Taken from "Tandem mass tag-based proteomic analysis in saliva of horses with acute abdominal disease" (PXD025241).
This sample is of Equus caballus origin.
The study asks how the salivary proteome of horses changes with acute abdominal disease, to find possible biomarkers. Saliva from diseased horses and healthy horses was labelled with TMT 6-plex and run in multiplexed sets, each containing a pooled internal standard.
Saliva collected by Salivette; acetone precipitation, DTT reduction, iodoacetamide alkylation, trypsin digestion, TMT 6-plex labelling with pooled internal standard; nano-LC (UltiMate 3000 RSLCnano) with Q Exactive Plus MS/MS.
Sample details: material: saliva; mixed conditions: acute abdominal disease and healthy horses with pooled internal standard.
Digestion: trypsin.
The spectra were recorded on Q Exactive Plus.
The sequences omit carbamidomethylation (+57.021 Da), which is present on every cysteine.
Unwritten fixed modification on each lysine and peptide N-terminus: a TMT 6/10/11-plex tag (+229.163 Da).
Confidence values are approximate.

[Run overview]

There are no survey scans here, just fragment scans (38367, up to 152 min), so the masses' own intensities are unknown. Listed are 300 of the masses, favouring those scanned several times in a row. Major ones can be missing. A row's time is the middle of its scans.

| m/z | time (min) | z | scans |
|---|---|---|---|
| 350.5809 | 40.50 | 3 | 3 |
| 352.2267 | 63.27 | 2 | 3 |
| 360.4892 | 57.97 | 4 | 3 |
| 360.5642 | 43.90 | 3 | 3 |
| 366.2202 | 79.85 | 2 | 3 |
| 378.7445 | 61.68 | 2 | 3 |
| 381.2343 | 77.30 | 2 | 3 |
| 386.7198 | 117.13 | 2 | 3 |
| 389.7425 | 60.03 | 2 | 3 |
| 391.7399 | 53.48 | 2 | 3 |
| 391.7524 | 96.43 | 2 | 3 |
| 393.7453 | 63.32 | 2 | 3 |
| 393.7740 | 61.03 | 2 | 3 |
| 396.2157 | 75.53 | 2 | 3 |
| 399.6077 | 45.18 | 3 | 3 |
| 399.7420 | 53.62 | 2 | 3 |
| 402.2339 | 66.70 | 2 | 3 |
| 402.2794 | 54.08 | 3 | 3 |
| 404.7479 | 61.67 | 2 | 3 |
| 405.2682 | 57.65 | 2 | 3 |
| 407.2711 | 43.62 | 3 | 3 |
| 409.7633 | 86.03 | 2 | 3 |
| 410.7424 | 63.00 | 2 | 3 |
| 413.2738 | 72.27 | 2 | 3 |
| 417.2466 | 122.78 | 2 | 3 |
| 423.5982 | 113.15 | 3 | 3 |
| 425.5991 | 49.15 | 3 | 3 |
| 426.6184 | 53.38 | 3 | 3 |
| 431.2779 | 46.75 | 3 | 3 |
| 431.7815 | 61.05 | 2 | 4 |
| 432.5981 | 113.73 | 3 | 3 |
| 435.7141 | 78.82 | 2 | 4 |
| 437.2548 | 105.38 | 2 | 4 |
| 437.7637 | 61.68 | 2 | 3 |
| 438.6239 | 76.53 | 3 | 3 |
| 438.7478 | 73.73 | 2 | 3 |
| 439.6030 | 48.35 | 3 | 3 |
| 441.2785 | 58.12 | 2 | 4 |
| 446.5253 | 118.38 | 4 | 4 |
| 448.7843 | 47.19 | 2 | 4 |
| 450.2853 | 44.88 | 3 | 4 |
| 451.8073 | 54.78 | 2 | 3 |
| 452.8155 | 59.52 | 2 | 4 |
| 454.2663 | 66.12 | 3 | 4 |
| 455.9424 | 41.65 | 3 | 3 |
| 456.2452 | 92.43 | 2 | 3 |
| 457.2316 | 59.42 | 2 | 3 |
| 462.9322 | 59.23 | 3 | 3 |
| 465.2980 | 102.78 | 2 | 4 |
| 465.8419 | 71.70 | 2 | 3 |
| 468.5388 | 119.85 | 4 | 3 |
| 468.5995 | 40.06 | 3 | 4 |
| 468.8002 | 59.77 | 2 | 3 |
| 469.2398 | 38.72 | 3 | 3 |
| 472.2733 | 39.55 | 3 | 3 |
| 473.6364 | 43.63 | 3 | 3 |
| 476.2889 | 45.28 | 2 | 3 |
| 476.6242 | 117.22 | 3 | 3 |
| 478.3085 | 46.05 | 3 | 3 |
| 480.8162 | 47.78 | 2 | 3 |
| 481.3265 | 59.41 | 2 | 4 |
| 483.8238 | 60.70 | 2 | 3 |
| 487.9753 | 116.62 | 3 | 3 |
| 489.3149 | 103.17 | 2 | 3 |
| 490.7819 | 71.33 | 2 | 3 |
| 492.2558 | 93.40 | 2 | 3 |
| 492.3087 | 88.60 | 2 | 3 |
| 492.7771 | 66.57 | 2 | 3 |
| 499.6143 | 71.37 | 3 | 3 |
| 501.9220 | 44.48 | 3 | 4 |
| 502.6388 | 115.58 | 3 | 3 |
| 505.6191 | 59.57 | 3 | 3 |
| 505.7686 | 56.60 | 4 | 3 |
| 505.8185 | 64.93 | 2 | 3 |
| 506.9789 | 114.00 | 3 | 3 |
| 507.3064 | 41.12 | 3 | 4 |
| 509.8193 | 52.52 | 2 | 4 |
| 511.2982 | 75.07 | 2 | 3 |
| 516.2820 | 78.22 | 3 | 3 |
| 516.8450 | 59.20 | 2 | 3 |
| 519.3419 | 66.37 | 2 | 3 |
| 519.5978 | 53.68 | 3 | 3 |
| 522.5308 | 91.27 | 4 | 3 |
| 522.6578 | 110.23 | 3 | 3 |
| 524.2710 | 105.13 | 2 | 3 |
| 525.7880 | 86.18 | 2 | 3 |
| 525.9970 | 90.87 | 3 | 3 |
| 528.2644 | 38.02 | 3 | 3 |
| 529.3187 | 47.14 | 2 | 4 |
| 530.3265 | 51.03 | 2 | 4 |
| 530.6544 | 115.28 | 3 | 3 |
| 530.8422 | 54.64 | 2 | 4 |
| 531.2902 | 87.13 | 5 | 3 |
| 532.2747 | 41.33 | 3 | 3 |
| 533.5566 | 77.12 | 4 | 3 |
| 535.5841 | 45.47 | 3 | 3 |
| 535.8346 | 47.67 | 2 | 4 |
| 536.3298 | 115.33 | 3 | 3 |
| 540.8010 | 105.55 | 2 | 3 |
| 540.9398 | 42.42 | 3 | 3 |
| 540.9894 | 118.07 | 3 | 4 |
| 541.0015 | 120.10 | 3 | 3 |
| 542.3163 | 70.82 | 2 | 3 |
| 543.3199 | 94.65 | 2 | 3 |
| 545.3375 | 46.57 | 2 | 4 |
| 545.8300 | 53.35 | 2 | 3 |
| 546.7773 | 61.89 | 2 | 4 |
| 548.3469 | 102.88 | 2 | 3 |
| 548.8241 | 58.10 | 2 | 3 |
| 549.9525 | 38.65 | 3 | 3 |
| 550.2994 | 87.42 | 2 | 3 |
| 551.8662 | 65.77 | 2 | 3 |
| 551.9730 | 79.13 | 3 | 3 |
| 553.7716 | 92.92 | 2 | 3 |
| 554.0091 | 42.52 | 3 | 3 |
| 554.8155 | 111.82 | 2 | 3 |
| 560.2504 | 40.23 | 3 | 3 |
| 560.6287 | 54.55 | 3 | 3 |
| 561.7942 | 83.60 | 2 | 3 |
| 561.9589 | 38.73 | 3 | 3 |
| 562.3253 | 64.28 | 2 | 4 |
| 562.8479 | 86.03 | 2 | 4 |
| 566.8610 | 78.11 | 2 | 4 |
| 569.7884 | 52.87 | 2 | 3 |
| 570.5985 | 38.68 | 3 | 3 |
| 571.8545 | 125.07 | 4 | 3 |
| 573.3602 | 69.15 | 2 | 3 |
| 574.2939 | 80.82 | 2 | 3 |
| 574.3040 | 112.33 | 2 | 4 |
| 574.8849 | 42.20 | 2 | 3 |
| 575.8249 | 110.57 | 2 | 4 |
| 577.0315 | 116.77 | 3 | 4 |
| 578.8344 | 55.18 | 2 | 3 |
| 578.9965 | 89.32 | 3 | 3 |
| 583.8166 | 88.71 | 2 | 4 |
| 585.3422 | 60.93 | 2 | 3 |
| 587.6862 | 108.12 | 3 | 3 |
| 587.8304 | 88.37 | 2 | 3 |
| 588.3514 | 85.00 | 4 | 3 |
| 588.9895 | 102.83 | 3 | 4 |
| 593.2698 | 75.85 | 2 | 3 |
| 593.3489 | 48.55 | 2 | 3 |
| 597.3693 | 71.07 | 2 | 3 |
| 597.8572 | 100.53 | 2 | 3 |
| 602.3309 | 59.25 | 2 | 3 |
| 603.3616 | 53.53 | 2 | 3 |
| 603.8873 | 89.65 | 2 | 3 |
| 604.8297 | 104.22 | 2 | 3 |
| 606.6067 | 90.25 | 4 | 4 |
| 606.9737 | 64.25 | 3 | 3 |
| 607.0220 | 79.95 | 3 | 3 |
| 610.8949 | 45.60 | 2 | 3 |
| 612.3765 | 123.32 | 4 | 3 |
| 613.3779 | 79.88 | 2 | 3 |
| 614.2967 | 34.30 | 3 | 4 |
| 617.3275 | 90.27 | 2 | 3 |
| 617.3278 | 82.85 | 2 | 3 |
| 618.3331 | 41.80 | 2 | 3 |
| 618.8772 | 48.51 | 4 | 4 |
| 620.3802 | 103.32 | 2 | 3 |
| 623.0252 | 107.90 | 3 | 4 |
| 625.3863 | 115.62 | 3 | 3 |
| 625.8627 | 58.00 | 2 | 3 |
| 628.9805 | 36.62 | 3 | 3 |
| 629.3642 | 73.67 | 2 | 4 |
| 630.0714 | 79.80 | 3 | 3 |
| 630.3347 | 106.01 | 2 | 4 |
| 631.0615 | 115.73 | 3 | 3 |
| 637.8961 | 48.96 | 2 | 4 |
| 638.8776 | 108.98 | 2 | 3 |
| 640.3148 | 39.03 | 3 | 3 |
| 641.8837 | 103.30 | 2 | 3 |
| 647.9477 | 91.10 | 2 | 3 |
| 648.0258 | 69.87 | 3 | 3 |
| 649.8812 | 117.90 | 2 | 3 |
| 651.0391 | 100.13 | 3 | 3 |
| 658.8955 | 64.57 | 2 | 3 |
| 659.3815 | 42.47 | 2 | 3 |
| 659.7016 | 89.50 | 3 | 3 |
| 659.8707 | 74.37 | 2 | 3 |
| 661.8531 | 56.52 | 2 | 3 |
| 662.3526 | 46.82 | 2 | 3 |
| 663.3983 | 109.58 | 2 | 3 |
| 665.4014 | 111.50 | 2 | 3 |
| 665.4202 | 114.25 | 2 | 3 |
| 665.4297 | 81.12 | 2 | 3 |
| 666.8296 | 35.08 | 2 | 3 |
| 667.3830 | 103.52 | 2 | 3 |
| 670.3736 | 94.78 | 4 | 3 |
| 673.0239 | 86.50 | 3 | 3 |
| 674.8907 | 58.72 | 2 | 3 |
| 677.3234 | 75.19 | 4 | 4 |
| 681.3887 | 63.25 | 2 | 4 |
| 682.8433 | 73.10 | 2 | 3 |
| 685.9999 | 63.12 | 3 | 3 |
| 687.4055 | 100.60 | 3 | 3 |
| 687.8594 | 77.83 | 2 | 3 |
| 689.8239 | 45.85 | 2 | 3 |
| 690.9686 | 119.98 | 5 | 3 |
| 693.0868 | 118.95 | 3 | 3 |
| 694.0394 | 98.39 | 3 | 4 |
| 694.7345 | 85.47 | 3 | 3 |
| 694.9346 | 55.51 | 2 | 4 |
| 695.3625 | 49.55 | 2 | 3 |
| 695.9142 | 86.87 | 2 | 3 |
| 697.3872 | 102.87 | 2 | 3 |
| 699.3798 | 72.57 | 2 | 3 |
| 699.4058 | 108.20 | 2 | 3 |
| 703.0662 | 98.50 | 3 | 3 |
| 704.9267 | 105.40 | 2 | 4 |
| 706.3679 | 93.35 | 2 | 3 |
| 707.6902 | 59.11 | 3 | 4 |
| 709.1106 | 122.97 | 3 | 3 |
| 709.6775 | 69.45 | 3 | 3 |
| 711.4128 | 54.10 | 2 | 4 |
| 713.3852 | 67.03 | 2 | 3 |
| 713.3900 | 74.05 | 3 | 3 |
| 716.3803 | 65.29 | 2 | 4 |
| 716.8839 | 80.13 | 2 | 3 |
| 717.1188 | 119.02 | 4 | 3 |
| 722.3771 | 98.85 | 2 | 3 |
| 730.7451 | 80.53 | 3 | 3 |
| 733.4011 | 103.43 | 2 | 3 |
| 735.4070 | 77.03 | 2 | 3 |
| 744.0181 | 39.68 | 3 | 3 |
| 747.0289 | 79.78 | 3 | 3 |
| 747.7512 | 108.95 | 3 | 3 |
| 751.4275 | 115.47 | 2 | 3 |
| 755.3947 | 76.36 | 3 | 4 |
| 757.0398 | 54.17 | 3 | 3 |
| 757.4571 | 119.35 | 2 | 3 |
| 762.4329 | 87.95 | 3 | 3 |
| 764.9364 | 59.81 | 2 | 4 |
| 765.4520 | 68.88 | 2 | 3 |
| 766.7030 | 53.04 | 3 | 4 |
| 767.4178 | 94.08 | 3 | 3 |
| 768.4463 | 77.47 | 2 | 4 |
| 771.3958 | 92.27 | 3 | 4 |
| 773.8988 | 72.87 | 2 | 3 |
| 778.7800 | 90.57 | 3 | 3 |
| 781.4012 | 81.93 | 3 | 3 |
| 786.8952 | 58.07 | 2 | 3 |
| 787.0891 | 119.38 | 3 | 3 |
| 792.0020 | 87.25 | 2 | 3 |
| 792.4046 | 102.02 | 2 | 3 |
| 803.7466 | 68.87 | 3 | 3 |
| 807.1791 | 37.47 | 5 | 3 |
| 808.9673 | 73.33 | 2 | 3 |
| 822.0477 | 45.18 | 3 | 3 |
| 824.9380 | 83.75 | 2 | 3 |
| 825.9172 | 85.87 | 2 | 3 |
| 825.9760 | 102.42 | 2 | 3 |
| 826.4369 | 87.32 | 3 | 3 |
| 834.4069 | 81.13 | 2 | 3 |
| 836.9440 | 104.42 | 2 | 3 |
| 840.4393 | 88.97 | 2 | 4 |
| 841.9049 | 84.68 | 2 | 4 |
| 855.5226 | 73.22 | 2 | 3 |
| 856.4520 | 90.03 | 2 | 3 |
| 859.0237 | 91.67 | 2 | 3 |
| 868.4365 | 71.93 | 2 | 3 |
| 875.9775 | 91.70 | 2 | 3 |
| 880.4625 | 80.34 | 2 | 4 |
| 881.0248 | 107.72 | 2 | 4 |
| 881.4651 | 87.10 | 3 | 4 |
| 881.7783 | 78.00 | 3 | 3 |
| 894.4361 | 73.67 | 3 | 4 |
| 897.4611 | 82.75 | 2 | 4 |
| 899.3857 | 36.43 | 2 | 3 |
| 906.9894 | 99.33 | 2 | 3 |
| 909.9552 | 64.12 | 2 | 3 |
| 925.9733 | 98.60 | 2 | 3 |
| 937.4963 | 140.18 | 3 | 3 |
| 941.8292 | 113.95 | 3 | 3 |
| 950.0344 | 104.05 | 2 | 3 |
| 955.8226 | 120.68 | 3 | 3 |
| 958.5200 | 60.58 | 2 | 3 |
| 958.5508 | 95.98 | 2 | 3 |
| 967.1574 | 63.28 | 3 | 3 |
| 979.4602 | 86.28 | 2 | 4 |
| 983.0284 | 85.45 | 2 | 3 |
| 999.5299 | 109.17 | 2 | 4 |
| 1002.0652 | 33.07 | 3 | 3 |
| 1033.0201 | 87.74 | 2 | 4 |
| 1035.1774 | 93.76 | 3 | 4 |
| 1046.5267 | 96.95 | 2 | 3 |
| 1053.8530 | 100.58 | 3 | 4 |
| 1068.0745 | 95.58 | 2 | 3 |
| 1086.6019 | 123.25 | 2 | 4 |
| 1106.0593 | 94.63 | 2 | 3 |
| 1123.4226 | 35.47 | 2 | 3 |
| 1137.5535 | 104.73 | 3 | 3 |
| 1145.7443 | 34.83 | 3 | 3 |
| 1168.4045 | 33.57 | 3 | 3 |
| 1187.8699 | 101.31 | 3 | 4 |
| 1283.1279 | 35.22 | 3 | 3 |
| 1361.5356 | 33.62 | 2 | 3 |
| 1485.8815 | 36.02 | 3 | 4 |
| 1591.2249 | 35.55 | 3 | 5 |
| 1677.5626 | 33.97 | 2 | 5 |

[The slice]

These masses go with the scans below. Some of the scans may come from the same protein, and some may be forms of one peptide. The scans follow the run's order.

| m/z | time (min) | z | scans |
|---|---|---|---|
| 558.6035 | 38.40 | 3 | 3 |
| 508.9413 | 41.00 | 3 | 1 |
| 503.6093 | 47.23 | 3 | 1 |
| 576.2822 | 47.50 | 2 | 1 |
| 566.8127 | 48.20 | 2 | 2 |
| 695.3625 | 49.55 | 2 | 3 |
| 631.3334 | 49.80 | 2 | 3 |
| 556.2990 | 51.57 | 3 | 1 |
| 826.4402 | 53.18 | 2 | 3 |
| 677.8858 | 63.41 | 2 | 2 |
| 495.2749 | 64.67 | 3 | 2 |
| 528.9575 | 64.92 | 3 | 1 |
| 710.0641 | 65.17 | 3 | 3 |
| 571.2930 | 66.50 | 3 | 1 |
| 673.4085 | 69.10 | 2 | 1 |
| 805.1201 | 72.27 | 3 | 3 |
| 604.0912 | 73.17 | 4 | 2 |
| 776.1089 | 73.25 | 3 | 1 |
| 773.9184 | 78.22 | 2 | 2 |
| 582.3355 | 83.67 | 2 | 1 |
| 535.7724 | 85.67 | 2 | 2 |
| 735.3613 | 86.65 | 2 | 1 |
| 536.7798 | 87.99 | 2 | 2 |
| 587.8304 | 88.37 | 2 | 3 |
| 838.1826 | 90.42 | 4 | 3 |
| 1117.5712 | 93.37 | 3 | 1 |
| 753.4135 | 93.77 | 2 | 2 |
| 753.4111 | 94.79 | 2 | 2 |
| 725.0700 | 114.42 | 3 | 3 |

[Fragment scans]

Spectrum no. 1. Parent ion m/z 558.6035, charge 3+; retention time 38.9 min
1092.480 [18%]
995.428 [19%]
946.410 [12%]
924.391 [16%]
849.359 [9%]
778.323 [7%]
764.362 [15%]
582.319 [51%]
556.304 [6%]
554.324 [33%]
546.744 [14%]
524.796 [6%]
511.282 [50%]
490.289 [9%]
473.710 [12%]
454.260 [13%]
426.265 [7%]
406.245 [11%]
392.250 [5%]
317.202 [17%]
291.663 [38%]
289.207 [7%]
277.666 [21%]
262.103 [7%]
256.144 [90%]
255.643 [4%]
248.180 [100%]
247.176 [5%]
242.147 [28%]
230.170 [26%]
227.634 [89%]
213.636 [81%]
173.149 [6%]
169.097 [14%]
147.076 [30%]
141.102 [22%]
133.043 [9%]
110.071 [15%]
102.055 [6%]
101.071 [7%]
Interpreted peaks: nothing assigned
Best match: unidentified

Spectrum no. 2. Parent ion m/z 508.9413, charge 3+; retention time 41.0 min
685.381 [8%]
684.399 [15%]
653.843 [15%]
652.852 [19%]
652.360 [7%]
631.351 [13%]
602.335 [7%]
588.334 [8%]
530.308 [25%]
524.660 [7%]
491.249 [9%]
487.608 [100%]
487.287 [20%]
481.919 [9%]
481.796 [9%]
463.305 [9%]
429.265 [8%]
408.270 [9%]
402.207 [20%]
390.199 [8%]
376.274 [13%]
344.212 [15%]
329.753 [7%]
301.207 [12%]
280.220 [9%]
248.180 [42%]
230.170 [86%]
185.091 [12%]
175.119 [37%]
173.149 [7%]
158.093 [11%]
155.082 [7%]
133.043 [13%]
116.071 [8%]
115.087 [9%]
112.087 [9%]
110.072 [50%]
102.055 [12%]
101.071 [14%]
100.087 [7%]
Interpreted peaks:
102.055,imm. E
112.087,imm. R-NH3
158.093,y1-NH3
175.119,y1
230.170,whole tag
402.207,y4-CH4SO
408.270,b3^2
487.608,p-CH4SO^3
530.308,b5^2
602.335,b7^2
Best match: KVEEDGSM(+15.99)R (confidence 0.50)
Protein: a variant or close relative of Major allergen Equ c 1 (Q95182), if the peptide is right

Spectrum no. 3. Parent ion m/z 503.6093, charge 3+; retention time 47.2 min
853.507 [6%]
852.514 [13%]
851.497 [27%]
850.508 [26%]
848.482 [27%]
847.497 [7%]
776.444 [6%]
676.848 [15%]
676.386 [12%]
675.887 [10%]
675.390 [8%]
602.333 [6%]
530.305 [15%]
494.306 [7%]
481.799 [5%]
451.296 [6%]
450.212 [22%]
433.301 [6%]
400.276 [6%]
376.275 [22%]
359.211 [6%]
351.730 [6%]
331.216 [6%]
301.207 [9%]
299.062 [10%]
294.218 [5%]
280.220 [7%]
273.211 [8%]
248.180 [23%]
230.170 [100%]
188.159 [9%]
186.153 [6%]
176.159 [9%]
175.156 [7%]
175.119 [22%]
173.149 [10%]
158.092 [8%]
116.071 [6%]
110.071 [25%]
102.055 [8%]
Interpreted peaks:
102.055,imm. E
158.092,y1-NH3
175.119,y1
230.170,whole tag
294.218,b1^2
450.212,y4
530.305,b5^2
602.333,b7^2
Best match: KVEEDGSMR (confidence 0.65)
Protein: a variant or close relative of Major allergen Equ c 1 (Q95182), if the peptide is right

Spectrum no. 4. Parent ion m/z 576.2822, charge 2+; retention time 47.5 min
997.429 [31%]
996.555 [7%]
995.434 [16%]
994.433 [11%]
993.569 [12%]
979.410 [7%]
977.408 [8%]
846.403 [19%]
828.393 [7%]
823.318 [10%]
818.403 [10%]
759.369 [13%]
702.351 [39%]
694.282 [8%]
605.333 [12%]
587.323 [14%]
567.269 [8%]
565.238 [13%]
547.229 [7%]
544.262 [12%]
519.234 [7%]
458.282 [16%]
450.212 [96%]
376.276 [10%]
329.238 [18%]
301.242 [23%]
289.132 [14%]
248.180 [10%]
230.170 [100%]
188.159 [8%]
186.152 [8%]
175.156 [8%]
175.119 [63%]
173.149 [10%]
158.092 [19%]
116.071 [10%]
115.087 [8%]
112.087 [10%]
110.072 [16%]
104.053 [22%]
Interpreted peaks:
104.053,imm. M
112.087,imm. R-NH3
158.092,y1-NH3
175.119,y1
230.170,whole tag
289.132,y2-NH3
301.242,a1
329.238,b1
450.212,y4
458.282,b2
547.229,y5-H2O
565.238,y5
587.323,b3
694.282,y6
702.351,b4
759.369,b5
818.403,a6
823.318,y7
828.393,b6-H2O
846.403,b6
Best match: VEEDGSMR (confidence 0.99)
Protein: a variant or close relative of Major allergen Equ c 1 (Q95182)

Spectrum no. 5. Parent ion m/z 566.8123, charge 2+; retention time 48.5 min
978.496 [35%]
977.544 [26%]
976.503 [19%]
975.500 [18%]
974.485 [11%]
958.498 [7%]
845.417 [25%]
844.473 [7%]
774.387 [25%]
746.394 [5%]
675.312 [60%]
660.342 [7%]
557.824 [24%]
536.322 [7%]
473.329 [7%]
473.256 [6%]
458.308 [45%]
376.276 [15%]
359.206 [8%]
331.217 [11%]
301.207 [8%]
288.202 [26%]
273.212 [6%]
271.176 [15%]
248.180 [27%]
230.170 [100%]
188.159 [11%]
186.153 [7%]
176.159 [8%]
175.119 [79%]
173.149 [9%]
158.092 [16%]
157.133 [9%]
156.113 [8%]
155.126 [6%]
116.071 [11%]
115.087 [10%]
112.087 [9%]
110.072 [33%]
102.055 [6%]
Interpreted peaks:
102.055,imm. E
112.087,imm. R-NH3
158.092,y1-NH3
175.119,y1
230.170,whole tag
271.176,y2-NH3
288.202,y2
331.217,a1
359.206,b1
458.308,y4
473.256,b2
675.312,b4
774.387,b5
845.417,b6
958.498,b7
Best match: ENSDVAIR (confidence 0.99)
Protein: Major allergen Equ c 1 (Q95182)

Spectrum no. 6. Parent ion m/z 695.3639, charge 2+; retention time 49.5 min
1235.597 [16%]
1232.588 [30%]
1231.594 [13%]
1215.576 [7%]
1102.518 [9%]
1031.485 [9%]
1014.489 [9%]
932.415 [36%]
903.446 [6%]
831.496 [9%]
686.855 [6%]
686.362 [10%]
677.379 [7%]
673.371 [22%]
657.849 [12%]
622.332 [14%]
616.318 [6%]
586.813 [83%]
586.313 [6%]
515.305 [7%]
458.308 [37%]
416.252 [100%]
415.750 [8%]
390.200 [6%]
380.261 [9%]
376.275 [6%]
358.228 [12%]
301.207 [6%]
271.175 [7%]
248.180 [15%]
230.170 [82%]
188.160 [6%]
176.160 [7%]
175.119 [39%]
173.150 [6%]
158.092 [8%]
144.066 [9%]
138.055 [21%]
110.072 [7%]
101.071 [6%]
Compared with scan 5, this peptide measures about 257.10 Da heavier. The peaks in common include that scan's y1 and y4. Shifted by that mass: that scan's b1 to 616.318 (b3 here), b4 to 932.415 (b6 here), b5 to 1031.485 (b7 here), b6 to 1102.518 (b8 here).
Interpreted peaks:
101.071,imm. Q
158.092,y1-NH3
175.119,y1
230.170,whole tag
271.175,y2-NH3
358.228,b1
458.308,y4
616.318,b3
686.362,p-H2O^2
686.855,p-NH3^2
903.446,y8
932.415,b6
1014.489,y9-H2O
1031.485,b7
1102.518,b8
Best match: QEENSDVAIR (confidence 0.99)
Protein: Major allergen Equ c 1 (Q95182)

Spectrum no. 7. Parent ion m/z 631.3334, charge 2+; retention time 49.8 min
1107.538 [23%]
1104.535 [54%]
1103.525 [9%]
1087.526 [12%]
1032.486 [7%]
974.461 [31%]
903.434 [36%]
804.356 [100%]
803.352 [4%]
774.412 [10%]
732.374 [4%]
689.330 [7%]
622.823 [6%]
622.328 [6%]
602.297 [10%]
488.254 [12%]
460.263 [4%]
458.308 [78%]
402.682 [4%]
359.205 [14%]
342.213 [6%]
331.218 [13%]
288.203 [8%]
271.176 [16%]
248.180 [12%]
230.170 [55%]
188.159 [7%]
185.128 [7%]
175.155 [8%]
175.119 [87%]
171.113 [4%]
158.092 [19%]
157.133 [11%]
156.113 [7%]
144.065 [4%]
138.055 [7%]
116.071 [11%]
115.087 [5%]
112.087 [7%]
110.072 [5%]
Compared with scan 6, the neutral mass is about 128.06 Da lighter. Shared peaks include scan 6's y1 and y4. Shifted by that mass: scan 6's b3 to 488.254 (b2 here), b6 to 804.356 (b5 here), b8 to 974.461 (b7 here).
Interpreted peaks:
112.087,imm. R-NH3
157.133,internal AI-CO
158.092,y1-NH3
171.113,internal VA
175.119,y1
185.128,internal AI
230.170,whole tag
271.176,y2-NH3
288.203,y2
331.218,a1
342.213,y3-NH3
458.308,y4
460.263,a2
488.254,b2
602.297,b3
622.328,p-H2O^2
622.823,p-NH3^2
689.330,b4
774.412,y7
804.356,b5
974.461,b7
Best match: EENSDVAIR (confidence 0.99)
Protein: Major allergen Equ c 1 (Q95182)

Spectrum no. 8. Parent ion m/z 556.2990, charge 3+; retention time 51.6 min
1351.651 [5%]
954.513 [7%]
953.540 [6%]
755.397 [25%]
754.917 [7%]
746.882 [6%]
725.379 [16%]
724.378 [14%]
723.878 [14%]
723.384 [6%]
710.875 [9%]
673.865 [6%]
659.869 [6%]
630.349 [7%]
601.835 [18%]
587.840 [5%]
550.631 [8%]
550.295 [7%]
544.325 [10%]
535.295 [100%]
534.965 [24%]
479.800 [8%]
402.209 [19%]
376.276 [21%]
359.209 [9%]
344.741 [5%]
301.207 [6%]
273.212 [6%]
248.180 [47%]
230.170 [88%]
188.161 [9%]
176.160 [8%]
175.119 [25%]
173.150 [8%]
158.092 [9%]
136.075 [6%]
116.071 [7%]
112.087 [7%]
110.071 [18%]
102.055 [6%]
Interpreted peaks:
102.055,imm. E
112.087,imm. R-NH3
158.092,y1-NH3
175.119,y1
230.170,whole tag
359.209,b1
402.209,y4-CH4SO
479.800,b4^2
534.965,p-CH4SO^3
544.325,b5^2
550.295,p-H2O^3
550.631,p-NH3^3
746.882,b9^2
Best match: EKIEENGSM(+15.99)R (confidence 0.90)
Protein: Major allergen Equ c 1 (Q95182)

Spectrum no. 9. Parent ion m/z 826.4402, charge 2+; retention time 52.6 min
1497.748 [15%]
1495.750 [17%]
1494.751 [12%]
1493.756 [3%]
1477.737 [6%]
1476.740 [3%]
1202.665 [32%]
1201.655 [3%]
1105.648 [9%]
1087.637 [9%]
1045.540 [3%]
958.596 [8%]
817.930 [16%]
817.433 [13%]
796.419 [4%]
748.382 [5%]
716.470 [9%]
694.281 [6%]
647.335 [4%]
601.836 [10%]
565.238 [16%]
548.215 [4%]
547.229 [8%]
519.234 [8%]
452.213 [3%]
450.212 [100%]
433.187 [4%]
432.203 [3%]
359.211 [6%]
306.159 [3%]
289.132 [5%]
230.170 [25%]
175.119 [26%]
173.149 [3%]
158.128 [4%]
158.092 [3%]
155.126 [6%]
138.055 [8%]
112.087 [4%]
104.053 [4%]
Interpreted peaks:
104.053,imm. M
112.087,imm. R-NH3
158.092,y1-NH3
175.119,y1
230.170,whole tag
289.132,y2-NH3
306.159,y2
359.211,b1
432.203,y4-H2O
433.187,y4-NH3
450.212,y4
547.229,y5-H2O
548.215,y5-NH3
565.238,y5
601.836,b6^2
647.335,y9^2
694.281,y6
716.470,b2
817.433,p-H2O^2
817.930,p-NH3^2
958.596,b4
1087.637,b5
1202.665,b6
Best match: EKIEEN(+0.98)GSMR (confidence 0.99)
Protein: Major allergen Equ c 1 (Q95182)

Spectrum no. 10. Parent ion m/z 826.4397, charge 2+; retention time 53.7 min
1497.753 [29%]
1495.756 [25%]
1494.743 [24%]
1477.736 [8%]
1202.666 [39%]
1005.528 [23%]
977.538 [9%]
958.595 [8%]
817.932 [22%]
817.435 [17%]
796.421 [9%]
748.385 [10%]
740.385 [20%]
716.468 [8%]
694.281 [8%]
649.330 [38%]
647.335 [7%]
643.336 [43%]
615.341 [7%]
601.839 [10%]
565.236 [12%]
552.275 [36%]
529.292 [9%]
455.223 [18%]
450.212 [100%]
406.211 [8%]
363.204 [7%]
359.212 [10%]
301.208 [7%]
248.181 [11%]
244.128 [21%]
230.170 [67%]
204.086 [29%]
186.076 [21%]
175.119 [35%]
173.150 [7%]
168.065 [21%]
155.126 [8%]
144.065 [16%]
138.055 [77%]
The same precursor as scan 9. The peaks in common include scan 9's b4, b6, b6^2, y1, y4, y5, y6 and y9^2.
Interpreted peaks:
175.119,y1
230.170,whole tag
359.212,b1
450.212,y4
565.236,y5
601.839,b6^2
647.335,y9^2
694.281,y6
716.468,b2
817.435,p-H2O^2
817.932,p-NH3^2
958.595,b4
1202.666,b6
Best match: EKIEEN(+0.98)GSMR (confidence 0.99)
Protein: Major allergen Equ c 1 (Q95182)

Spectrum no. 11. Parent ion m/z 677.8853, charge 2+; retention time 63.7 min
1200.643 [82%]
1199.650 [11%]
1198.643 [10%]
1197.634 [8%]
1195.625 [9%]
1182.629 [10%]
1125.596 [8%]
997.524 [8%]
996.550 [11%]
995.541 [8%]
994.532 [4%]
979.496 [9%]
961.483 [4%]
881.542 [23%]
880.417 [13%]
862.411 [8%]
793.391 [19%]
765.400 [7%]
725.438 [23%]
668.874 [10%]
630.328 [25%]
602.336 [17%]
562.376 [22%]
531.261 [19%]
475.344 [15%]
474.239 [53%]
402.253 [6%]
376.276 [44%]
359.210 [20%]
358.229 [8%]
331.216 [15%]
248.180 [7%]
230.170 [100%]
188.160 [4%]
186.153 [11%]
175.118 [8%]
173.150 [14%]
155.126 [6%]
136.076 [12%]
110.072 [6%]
Interpreted peaks:
136.076,imm. Y
230.170,whole tag
331.216,a1
359.210,b1
376.276,y1
474.239,b2
475.344,y2
531.261,b3
562.376,y3
602.336,a4
630.328,b4
668.874,p-H2O^2
725.438,y4
765.400,a5
793.391,b5
862.411,b6-H2O
880.417,b6
961.483,b7-H2O
979.496,b7
996.550,y7
Best match: EDGVYSVK (confidence 0.99)
Protein: a variant or close relative of Major allergen Equ c 1 (Q95182)

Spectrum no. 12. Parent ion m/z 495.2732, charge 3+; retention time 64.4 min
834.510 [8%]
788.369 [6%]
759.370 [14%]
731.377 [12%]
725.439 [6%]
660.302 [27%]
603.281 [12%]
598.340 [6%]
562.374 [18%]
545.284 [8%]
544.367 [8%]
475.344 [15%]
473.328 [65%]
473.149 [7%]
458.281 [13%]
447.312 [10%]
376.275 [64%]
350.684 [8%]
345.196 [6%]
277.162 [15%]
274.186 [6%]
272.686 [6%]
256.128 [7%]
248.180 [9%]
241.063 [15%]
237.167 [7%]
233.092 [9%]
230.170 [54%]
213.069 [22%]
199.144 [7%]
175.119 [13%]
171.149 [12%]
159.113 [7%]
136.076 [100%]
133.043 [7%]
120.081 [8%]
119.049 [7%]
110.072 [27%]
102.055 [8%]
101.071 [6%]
Compared with scan 11, the neutral mass is about 129.04 Da heavier. The peaks in common include that scan's y1, y2, y3 and y4. Shifted by that mass: scan 11's b2 to 603.281 (b3 here), b3 to 660.302 (b4 here), b4 to 759.370 (b5 here).
Interpreted peaks:
102.055,imm. E
136.076,imm. Y
230.170,whole tag
272.686,y3-H2O^2
376.275,y1
475.344,y2
544.367,y3-H2O
562.374,y3
603.281,b3
660.302,b4
725.439,y4
731.377,a5
759.370,b5
Best match: EEDGVYSVK (confidence 0.99)
Protein: a variant or close relative of Major allergen Equ c 1 (Q95182)

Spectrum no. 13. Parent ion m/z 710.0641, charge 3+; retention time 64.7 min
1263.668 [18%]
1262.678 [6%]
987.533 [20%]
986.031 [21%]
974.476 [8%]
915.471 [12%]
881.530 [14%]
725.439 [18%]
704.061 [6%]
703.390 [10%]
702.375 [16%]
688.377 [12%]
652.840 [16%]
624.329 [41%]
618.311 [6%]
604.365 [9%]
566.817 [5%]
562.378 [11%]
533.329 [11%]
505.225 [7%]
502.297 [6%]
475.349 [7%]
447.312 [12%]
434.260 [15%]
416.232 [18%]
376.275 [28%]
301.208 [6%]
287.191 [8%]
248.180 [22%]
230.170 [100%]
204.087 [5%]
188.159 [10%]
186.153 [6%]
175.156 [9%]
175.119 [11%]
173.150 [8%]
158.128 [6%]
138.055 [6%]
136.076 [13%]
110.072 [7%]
Relative to scan 12, the neutral mass is about 644.37 Da heavier. The peaks in common include that scan's y1, y2, y3 and y4.
Interpreted peaks:
136.076,imm. Y
230.170,whole tag
301.208,b1
376.275,y1
416.232,b2
475.349,y2
502.297,b5^2
562.378,y3
566.817,b6^2
624.329,b7^2
652.840,b8^2
702.375,b9^2
704.061,p-H2O^3
725.439,y4
881.530,y6
Best match: ADKTEEDGVYSVK (confidence 0.99)
Protein: a variant or close relative of Major allergen Equ c 1 (Q95182)

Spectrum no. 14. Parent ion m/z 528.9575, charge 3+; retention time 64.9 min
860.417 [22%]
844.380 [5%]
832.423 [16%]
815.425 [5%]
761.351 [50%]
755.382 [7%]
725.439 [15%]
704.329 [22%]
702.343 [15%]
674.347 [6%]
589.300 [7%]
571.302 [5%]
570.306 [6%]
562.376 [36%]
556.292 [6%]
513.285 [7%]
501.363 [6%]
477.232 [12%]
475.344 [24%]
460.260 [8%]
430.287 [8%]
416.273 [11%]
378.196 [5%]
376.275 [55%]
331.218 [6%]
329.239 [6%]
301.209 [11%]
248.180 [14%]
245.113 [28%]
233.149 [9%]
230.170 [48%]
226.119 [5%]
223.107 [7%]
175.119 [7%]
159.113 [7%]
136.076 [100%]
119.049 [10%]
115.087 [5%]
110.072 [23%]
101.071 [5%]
Compared with scan 12, the neutral mass is about 101.05 Da heavier. Recurring here: that scan's y1, y2, y3 and y4. Shifted by that mass: scan 12's b3 to 704.329 (b4 here), b4 to 761.351 (b5 here), b5 to 860.417 (b6 here).
Interpreted peaks:
136.076,imm. Y
230.170,whole tag
331.218,b1
376.275,y1
460.260,b2
475.344,y2
562.376,y3
589.300,b3
704.329,b4
725.439,y4
761.351,b5
832.423,a6
860.417,b6
Best match: TEEDGVYSVK (confidence 0.99)
Protein: a variant or close relative of Major allergen Equ c 1 (Q95182)

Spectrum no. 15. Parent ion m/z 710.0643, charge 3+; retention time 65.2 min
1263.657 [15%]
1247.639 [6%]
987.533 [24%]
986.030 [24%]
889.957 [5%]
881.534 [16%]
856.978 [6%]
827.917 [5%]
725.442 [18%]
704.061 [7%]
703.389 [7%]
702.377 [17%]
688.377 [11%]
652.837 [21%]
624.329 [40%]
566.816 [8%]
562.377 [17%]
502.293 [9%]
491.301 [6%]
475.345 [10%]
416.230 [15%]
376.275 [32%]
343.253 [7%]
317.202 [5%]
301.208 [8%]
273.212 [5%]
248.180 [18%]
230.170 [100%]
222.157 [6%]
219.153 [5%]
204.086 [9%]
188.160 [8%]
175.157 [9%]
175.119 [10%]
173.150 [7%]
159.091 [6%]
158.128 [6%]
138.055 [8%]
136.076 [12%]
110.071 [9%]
Same precursor as scan 13. Recurring here: scan 13's b7^2, b8^2, b9^2, y1, y2, y3, y4 and y6.
Interpreted peaks:
136.076,imm. Y
230.170,whole tag
273.212,a1
301.208,b1
376.275,y1
416.230,b2
475.345,y2
502.293,b5^2
562.377,y3
566.816,b6^2
624.329,b7^2
652.837,b8^2
702.377,b9^2
704.061,p-H2O^3
725.442,y4
856.978,y11^2
881.534,y6
1247.639,b7
Best match: ADKTEEDGVYSVK (confidence 0.99)
Protein: a variant or close relative of Major allergen Equ c 1 (Q95182)

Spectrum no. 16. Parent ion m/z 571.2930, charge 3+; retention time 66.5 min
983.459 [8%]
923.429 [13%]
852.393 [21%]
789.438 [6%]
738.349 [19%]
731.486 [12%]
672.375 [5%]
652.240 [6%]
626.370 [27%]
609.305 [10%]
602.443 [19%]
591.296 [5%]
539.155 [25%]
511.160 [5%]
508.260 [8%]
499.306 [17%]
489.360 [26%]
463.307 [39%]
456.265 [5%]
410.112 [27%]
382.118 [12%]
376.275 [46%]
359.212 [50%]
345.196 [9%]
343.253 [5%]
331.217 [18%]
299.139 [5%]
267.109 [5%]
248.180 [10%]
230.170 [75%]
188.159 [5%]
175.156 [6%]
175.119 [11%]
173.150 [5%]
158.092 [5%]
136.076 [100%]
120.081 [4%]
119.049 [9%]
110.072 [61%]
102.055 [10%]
Interpreted peaks:
102.055,imm. E
136.076,imm. Y
230.170,whole tag
345.196,b1
376.275,y1
463.307,y2
508.260,b2
626.370,y3
789.438,y4
923.429,b6
Best match: DYAENTYYSK (confidence 0.99)
Protein: Carbonic anhydrase (CA6, B7X749)

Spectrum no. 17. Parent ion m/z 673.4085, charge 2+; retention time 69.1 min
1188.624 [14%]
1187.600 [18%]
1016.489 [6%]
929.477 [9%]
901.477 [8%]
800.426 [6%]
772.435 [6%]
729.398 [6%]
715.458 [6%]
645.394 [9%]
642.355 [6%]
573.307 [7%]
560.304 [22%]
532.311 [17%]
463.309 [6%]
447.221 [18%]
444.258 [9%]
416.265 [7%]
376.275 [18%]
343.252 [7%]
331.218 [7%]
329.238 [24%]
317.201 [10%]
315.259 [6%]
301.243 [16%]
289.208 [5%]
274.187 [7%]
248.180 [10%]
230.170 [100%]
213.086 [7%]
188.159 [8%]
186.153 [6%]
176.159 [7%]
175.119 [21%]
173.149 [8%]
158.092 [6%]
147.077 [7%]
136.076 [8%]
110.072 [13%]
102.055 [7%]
Interpreted peaks:
230.170,whole tag
289.208,a1
317.201,b1
376.275,y1
463.309,y2
642.355,b4
Best match: SPIDLQSK (confidence 0.70)
Protein: Carbonic anhydrase (CA6, B7X749), if the peptide is right

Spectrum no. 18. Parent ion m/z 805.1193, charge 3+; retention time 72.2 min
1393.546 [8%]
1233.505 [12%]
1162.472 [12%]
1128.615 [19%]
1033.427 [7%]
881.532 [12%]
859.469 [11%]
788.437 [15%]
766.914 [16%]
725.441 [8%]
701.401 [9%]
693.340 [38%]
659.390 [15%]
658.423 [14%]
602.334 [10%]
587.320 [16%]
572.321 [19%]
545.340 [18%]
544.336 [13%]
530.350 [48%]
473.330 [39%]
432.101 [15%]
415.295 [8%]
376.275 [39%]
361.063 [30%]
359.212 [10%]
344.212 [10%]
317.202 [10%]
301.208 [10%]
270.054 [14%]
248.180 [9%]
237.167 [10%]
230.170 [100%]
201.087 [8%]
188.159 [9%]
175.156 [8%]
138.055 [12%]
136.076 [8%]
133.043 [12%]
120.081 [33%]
Compared with scan 15, the neutral mass is about 285.16 Da heavier. Recurring here: scan 15's y1, y4 and y6. Moved by the same mass, divided by the ion's charge: that scan's b2 to 701.401 (b5 here), b7^2 to 766.914 (b10^2 here).
Interpreted peaks:
136.076,imm. Y
230.170,whole tag
317.202,b1
376.275,y1
701.401,b5
725.441,y4
766.914,b10^2
881.532,y6
Best match: SVVADKTEEDGVYSVK (confidence 0.80)
Protein: a variant or close relative of Major allergen Equ c 1 (Q95182), if the peptide is right

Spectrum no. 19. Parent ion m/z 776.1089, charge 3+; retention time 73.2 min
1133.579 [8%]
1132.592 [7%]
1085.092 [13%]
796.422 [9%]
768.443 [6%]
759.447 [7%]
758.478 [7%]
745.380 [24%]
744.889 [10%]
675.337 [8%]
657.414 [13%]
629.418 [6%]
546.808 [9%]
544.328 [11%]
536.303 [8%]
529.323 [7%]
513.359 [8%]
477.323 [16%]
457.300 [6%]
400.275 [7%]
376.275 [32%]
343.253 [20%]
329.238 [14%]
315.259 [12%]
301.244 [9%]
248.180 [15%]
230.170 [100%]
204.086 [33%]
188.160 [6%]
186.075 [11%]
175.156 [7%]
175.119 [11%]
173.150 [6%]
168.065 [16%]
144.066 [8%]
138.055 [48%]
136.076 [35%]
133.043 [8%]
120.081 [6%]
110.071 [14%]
Interpreted peaks:
136.076,imm. Y
230.170,whole tag
301.244,a1
329.238,b1
376.275,y1
Best match: VVADKTEEDGVYSVK (confidence 0.50)
Protein: a variant or close relative of Major allergen Equ c 1 (Q95182), if the peptide is right

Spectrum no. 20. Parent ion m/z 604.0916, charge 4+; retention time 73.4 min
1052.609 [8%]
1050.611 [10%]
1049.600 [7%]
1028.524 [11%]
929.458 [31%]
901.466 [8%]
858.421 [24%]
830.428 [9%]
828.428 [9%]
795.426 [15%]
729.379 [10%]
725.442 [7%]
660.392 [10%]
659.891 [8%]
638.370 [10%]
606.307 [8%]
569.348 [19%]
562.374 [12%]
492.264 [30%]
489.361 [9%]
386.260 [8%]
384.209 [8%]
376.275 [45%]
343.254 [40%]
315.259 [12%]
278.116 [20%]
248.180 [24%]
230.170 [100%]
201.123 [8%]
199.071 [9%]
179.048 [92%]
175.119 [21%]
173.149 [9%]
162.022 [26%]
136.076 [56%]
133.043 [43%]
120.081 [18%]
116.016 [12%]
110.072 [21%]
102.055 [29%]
Against scan 15, this peptide measures about 285.17 Da heavier. Recurring here: scan 15's y1, y3 and y4. Moved by the same mass, divided by the ion's charge: that scan's b8^2 to 795.426 (b11^2 here).
Interpreted peaks:
102.055,imm. E
136.076,imm. Y
230.170,whole tag
376.275,y1
562.374,y3
725.442,y4
795.426,b11^2
Best match: SVVADKTEEDGVYSVK (confidence 0.75)
Protein: a variant or close relative of Major allergen Equ c 1 (Q95182), if the peptide is right

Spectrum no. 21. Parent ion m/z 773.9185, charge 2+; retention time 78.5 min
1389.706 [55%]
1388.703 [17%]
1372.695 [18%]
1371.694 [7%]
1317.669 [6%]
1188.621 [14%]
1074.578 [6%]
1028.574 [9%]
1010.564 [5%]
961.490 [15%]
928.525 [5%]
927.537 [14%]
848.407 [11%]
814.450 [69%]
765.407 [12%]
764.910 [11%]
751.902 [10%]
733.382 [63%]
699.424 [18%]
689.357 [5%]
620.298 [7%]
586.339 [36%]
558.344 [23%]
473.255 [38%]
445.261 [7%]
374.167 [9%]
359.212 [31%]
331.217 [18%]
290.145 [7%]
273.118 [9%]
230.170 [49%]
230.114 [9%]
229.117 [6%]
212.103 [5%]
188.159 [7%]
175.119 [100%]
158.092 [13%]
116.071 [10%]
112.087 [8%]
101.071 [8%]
Interpreted peaks:
101.071,imm. Q
112.087,imm. R-NH3
158.092,y1-NH3
175.119,y1
212.103,internal TQ-H2O
229.117,internal ID
230.114,internal TQ
230.170,whole tag
273.118,y2-NH3
290.145,y2
331.217,a1
359.212,b1
374.167,y3-NH3
445.261,a2
473.255,b2
558.344,a3
586.339,b3
620.298,y5
699.424,b4
733.382,y6
764.910,p-H2O^2
765.407,p-NH3^2
814.450,b5
848.407,y7
927.537,b6
961.490,y8
1010.564,b7-H2O
1028.574,b7
1074.578,y9
1188.621,y10
Best match: ENIIDLTQTDR (confidence 0.99)
Protein: a variant or close relative of Major allergen Equ c 1 (Q95182)

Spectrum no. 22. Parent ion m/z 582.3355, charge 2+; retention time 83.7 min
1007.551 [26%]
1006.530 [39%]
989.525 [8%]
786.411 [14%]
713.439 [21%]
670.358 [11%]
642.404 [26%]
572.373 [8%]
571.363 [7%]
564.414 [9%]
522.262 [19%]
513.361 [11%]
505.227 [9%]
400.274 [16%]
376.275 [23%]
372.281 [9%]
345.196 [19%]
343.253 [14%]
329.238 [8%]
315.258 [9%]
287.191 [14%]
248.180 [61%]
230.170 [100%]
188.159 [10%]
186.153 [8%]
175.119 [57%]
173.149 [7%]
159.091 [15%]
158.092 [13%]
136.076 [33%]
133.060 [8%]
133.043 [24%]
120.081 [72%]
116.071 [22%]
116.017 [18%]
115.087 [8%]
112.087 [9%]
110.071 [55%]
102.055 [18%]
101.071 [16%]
Interpreted peaks:
102.055,imm. E
112.087,imm. R-NH3
120.081,imm. F
158.092,y1-NH3
175.119,y1
230.170,whole tag
287.191,b1
372.281,a2
400.274,b2
513.361,b3
522.262,y4
642.404,b4
713.439,b5
Best match: GIIEAFER (confidence 0.99)
Protein: Cornulin (CRNN, A0A9L0SJ74)

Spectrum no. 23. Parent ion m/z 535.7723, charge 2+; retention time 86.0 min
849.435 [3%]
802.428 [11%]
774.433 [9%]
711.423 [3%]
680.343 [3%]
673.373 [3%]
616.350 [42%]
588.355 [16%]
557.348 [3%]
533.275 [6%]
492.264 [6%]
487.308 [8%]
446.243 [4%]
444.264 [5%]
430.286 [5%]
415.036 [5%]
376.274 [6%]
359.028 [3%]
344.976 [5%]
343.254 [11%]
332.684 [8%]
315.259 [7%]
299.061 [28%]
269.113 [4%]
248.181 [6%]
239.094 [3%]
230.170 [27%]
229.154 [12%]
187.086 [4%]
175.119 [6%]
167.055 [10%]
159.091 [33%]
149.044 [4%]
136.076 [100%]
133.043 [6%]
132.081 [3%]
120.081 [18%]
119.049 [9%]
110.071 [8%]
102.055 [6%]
Interpreted peaks:
102.055,imm. E
136.076,imm. Y
159.091,imm. W
230.170,whole tag
269.113,y2
315.259,a1
343.254,b1
430.286,b2
487.308,b3
588.355,a4
616.350,b4
774.433,a5
802.428,b5
Best match: ISGEWYS (confidence 0.95)
Protein: Major allergen Equ c 1 (Q95182)

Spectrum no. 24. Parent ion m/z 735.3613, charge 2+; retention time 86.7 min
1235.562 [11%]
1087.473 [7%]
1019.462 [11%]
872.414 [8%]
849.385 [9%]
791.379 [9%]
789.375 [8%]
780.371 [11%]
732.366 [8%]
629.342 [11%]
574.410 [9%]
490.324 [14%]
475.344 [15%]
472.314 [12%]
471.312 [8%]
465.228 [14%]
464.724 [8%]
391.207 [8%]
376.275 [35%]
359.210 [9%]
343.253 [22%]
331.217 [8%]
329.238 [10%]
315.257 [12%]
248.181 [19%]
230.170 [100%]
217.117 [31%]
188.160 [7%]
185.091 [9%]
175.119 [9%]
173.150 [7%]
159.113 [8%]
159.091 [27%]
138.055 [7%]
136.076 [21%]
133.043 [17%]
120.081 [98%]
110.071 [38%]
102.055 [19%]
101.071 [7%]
Interpreted peaks:
102.055,imm. E
120.081,imm. F
133.043,imm. C(cam)
230.170,whole tag
329.238,b1
472.314,a3
629.342,b4
789.375,b5
872.414,b6-H2O
1019.462,b7
1235.562,b9-H2O
Best match: VNGECTEFSVV (confidence 0.70)
Protein: a variant or close relative of Major allergen Equ c 1 (Q95182), if the peptide is right

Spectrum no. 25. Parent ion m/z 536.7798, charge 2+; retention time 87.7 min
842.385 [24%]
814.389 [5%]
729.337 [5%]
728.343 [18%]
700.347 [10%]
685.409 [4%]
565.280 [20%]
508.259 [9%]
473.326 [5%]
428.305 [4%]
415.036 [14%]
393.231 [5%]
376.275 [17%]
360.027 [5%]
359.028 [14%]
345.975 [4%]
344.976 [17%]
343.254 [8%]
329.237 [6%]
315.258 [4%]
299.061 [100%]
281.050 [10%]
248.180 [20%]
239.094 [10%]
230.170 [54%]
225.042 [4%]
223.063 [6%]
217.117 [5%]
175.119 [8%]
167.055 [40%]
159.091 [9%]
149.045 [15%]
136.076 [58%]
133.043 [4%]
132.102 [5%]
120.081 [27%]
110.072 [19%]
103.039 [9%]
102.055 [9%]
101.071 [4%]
Interpreted peaks:
132.102,y1
136.076,imm. Y
230.170,whole tag
393.231,b1
508.259,b2
565.280,b3
700.347,a4
728.343,b4
814.389,a5
842.385,b5
Best match: YDGYNVL (confidence 0.98)
Protein: a variant or close relative of Major allergen Equ c 1 (Q95182)

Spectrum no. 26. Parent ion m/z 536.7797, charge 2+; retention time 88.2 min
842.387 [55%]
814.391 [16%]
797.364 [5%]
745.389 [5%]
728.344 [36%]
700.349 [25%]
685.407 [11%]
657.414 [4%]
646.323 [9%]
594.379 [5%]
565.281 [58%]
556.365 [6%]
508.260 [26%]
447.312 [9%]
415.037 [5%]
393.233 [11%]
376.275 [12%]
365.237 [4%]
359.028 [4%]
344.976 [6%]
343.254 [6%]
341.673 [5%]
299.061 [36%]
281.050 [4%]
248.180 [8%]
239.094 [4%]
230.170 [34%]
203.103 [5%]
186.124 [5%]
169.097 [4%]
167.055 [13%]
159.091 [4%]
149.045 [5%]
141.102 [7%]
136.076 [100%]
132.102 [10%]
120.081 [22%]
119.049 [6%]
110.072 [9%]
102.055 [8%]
Same precursor as scan 25. Shared peaks include that scan's b1, b2, b3, b4, b5 and y1.
Interpreted peaks:
132.102,y1
136.076,imm. Y
230.170,whole tag
365.237,a1
393.233,b1
508.260,b2
565.281,b3
700.349,a4
728.344,b4
814.391,a5
842.387,b5
Best match: YDGYNVL (confidence 0.98)
Protein: a variant or close relative of Major allergen Equ c 1 (Q95182)

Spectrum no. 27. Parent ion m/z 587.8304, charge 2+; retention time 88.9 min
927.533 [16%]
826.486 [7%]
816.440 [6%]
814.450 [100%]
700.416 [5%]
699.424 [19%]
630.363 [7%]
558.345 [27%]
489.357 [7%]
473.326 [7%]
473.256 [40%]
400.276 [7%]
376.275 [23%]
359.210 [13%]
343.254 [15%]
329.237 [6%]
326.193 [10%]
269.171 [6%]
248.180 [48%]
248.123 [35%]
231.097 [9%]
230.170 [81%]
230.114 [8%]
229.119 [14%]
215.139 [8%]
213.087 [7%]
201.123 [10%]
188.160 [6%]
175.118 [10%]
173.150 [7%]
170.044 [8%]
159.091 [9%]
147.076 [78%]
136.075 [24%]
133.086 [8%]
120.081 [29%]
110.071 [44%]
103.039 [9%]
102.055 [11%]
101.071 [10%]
Against scan 21, this peptide measures about 372.18 Da lighter. Shared peaks include that scan's b1, b2, b4, b5 and b6. Moved by the same mass: that scan's y5 to 248.123 (y2 here), y10 to 816.440 (y7 here).
Interpreted peaks:
101.071,imm. Q
102.055,imm. E
147.076,y1
201.123,internal ID-CO
215.139,internal LT
229.119,internal ID
230.114,y2-H2O
230.170,whole tag
231.097,y2-NH3
248.123,y2
359.210,b1
473.256,b2
558.345,a3
699.424,b4
814.450,b5
816.440,y7
927.533,b6
Best match: ENIIDLTQ (confidence 0.99)
Protein: a variant or close relative of Major allergen Equ c 1 (Q95182)

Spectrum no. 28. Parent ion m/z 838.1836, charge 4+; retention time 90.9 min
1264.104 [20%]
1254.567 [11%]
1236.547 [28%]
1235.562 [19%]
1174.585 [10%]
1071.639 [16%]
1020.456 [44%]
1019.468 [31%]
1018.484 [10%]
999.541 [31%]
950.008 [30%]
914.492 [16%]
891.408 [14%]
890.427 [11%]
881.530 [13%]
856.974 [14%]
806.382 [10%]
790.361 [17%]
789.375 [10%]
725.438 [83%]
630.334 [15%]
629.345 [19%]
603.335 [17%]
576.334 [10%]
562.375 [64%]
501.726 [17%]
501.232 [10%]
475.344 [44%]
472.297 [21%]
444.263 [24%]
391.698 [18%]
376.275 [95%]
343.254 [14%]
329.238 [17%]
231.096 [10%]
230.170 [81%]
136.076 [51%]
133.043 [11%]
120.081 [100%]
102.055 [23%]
Relative to scan 15, the neutral mass is about 1221.53 Da heavier. The peaks in common include scan 15's y1, y2, y3, y4, y6 and y11^2.
Interpreted peaks:
102.055,imm. E
120.081,imm. F
133.043,imm. C(cam)
136.076,imm. Y
230.170,whole tag
231.096,internal TE
329.238,b1
376.275,y1
475.344,y2
562.375,y3
629.345,b4
725.438,y4
789.375,b5
856.974,y11^2
881.530,y6
890.427,b6
914.492,y12^2
950.008,y13^2
999.541,y14^2
1019.468,b7
1235.562,b9-H2O
1236.547,b9-NH3
Best match: VNGECTEFSVVADKTEEDGVYSVK (confidence 0.99)
Protein: a variant or close relative of Major allergen Equ c 1 (Q95182)

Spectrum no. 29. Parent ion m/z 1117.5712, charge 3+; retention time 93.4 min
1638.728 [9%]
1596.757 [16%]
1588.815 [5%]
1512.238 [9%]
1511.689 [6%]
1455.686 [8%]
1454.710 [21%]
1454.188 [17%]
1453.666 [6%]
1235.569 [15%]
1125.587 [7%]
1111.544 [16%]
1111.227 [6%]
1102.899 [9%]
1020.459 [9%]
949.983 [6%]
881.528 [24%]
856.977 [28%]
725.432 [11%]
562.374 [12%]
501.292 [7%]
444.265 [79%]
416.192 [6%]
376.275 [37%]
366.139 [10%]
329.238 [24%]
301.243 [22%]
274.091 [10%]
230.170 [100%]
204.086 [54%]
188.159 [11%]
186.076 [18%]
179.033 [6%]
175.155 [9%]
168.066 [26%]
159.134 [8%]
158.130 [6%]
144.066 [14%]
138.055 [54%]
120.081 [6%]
Compared with scan 28, the neutral mass is about 0.99 Da heavier. Recurring here: scan 28's b1, y1, y3, y4, y6 and y11^2. Shifted by that mass: that scan's b7 to 1020.459.
Interpreted peaks:
120.081,imm. F
230.170,whole tag
301.243,a1
329.238,b1
376.275,y1
444.265,b2
501.292,b3
562.374,y3
725.432,y4
856.977,y11^2
881.528,y6
1020.459,b7
1111.544,p-H2O^3
1125.587,y8
1235.569,b18^2
1638.728,b13
Best match: VN(+0.98)GECTEFSVVADKTEEDGVYSVK (confidence 0.90)
Protein: a variant or close relative of Major allergen Equ c 1 (Q95182)

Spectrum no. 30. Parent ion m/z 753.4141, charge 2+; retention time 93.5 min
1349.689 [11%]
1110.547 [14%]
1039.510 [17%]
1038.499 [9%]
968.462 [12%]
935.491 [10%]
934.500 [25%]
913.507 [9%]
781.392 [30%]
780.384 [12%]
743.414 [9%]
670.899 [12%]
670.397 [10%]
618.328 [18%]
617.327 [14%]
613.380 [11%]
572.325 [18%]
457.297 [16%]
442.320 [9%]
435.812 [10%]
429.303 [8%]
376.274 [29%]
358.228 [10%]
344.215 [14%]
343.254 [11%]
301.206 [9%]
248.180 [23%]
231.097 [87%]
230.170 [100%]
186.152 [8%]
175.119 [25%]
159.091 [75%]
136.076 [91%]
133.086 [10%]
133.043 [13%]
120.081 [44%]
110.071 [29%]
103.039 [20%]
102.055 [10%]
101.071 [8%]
Interpreted peaks:
102.055,imm. E
120.081,imm. F
175.119,y1
230.170,whole tag
344.215,b1
429.303,a2
457.297,b2
572.325,b3
934.500,y8
Best match: NIN(+0.98)GIIEAFER (confidence 0.40)
Protein: Cornulin (CRNN, A0A9L0SJ74), if the peptide is right

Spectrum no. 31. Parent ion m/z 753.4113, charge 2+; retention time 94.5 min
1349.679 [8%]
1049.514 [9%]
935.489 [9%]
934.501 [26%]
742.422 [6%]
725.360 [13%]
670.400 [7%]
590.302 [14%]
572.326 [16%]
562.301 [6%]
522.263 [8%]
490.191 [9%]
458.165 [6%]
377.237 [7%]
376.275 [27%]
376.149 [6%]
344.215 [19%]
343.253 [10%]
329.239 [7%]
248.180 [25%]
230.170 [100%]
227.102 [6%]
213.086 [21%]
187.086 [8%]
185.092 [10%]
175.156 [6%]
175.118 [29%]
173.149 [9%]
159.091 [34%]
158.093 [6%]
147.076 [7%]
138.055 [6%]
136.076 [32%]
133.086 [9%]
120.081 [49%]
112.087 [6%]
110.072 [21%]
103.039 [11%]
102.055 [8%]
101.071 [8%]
Relative to scan 22, the neutral mass is about 342.15 Da heavier. The peaks in common include that scan's y1 and y4. Moved by the same mass: that scan's b2 to 742.422 (b5 here).
Interpreted peaks:
102.055,imm. E
112.087,imm. R-NH3
120.081,imm. F
158.093,y1-NH3
175.118,y1
230.170,whole tag
344.215,b1
522.263,y4
572.326,b3
742.422,b5
934.501,y8
1049.514,y9
Best match: NIN(+0.98)GIIEAFER (confidence 0.99)
Protein: Cornulin (CRNN, A0A9L0SJ74)

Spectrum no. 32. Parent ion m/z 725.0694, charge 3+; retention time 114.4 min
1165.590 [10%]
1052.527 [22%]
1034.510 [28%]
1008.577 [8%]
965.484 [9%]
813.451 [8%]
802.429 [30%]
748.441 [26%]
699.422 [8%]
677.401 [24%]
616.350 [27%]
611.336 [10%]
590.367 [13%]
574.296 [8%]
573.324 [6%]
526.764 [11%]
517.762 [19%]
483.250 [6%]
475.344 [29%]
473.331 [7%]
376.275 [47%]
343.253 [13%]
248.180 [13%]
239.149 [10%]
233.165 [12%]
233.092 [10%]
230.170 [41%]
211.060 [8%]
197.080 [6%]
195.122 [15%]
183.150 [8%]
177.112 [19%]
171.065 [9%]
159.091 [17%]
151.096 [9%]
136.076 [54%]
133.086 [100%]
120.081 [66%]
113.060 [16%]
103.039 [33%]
Compared with scan 23, the neutral mass is about 1102.66 Da heavier. Shared peaks include that scan's b1, b4 and b5.
Interpreted peaks:
120.081,imm. F
136.076,imm. Y
159.091,imm. W
230.170,whole tag
343.253,b1
376.275,y1
475.344,y2
590.367,y3
616.350,b4
677.401,y4
748.441,y5
802.429,b5
965.484,b6
1008.577,y7
1034.510,b7-H2O
1052.527,b7
1165.590,b8
Best match: ISGEWYSIFLASDVK (confidence 0.99)
Protein: Major allergen Equ c 1 (Q95182)

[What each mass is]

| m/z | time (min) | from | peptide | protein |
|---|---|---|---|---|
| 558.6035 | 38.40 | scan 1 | unassigned | - |
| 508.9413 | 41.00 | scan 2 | KVEEDGSM(+15.99)R (uncertain) | a variant or close relative of Major allergen Equ c 1 (Q95182), if the peptide is right |
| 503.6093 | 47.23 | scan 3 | KVEEDGSMR (uncertain) | a variant or close relative of Major allergen Equ c 1 (Q95182), if the peptide is right |
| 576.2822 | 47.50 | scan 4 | VEEDGSMR | a variant or close relative of Major allergen Equ c 1 (Q95182) |
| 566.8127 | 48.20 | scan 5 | ENSDVAIR | Major allergen Equ c 1 (Q95182) |
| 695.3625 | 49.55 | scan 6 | QEENSDVAIR | Major allergen Equ c 1 (Q95182) |
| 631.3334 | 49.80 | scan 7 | EENSDVAIR | Major allergen Equ c 1 (Q95182) |
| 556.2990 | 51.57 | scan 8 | EKIEENGSM(+15.99)R | Major allergen Equ c 1 (Q95182) |
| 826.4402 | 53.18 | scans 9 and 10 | EKIEEN(+0.98)GSMR | Major allergen Equ c 1 (Q95182) |
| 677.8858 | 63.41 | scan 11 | EDGVYSVK | a variant or close relative of Major allergen Equ c 1 (Q95182) |
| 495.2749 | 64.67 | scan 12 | EEDGVYSVK | a variant or close relative of Major allergen Equ c 1 (Q95182) |
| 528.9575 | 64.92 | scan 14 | TEEDGVYSVK | a variant or close relative of Major allergen Equ c 1 (Q95182) |
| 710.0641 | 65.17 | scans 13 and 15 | ADKTEEDGVYSVK | a variant or close relative of Major allergen Equ c 1 (Q95182) |
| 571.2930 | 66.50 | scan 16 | DYAENTYYSK | CA6 |
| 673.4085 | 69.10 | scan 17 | SPIDLQSK (uncertain) | CA6, if the peptide is right |
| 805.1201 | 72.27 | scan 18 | SVVADKTEEDGVYSVK (uncertain) | a variant or close relative of Major allergen Equ c 1 (Q95182), if the peptide is right |
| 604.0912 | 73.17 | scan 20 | SVVADKTEEDGVYSVK (uncertain) | a variant or close relative of Major allergen Equ c 1 (Q95182), if the peptide is right |
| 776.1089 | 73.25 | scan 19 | VVADKTEEDGVYSVK (only a guess) | a variant or close relative of Major allergen Equ c 1 (Q95182), if the peptide is right |
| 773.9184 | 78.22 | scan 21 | ENIIDLTQTDR | a variant or close relative of Major allergen Equ c 1 (Q95182) |
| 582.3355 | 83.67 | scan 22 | GIIEAFER | CRNN |
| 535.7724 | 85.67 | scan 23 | ISGEWYS | Major allergen Equ c 1 (Q95182) |
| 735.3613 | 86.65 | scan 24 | VNGECTEFSVV (uncertain) | a variant or close relative of Major allergen Equ c 1 (Q95182), if the peptide is right |
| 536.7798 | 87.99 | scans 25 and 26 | YDGYNVL | a variant or close relative of Major allergen Equ c 1 (Q95182) |
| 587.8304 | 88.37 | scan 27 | ENIIDLTQ | a variant or close relative of Major allergen Equ c 1 (Q95182) |
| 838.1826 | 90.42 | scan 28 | VNGECTEFSVVADKTEEDGVYSVK | a variant or close relative of Major allergen Equ c 1 (Q95182) |
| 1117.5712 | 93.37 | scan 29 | VN(+0.98)GECTEFSVVADKTEEDGVYSVK | a variant or close relative of Major allergen Equ c 1 (Q95182) |
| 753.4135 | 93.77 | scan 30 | NIN(+0.98)GIIEAFER (only a guess) | CRNN, if the peptide is right |
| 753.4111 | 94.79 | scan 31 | NIN(+0.98)GIIEAFER | CRNN |
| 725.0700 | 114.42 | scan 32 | ISGEWYSIFLASDVK | Major allergen Equ c 1 (Q95182) |

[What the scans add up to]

- Scans 4, 5, 6, 7, 8, 9, 10, 11, 12, 13, 14, 15, 21, 23, 25, 26, 27, 28, 29 and 32: 15 peptides of Major allergen Equ c 1 (Q95182) or of its close relatives. Scans 2, 3, 18, 19, 20 and 24 may belong here too.
- Scans 22 and 31: 2 peptides of Cornulin (CRNN, A0A9L0SJ74). These scans cover residues 7-17 of its 701 residues. Scan 30 may belong here too.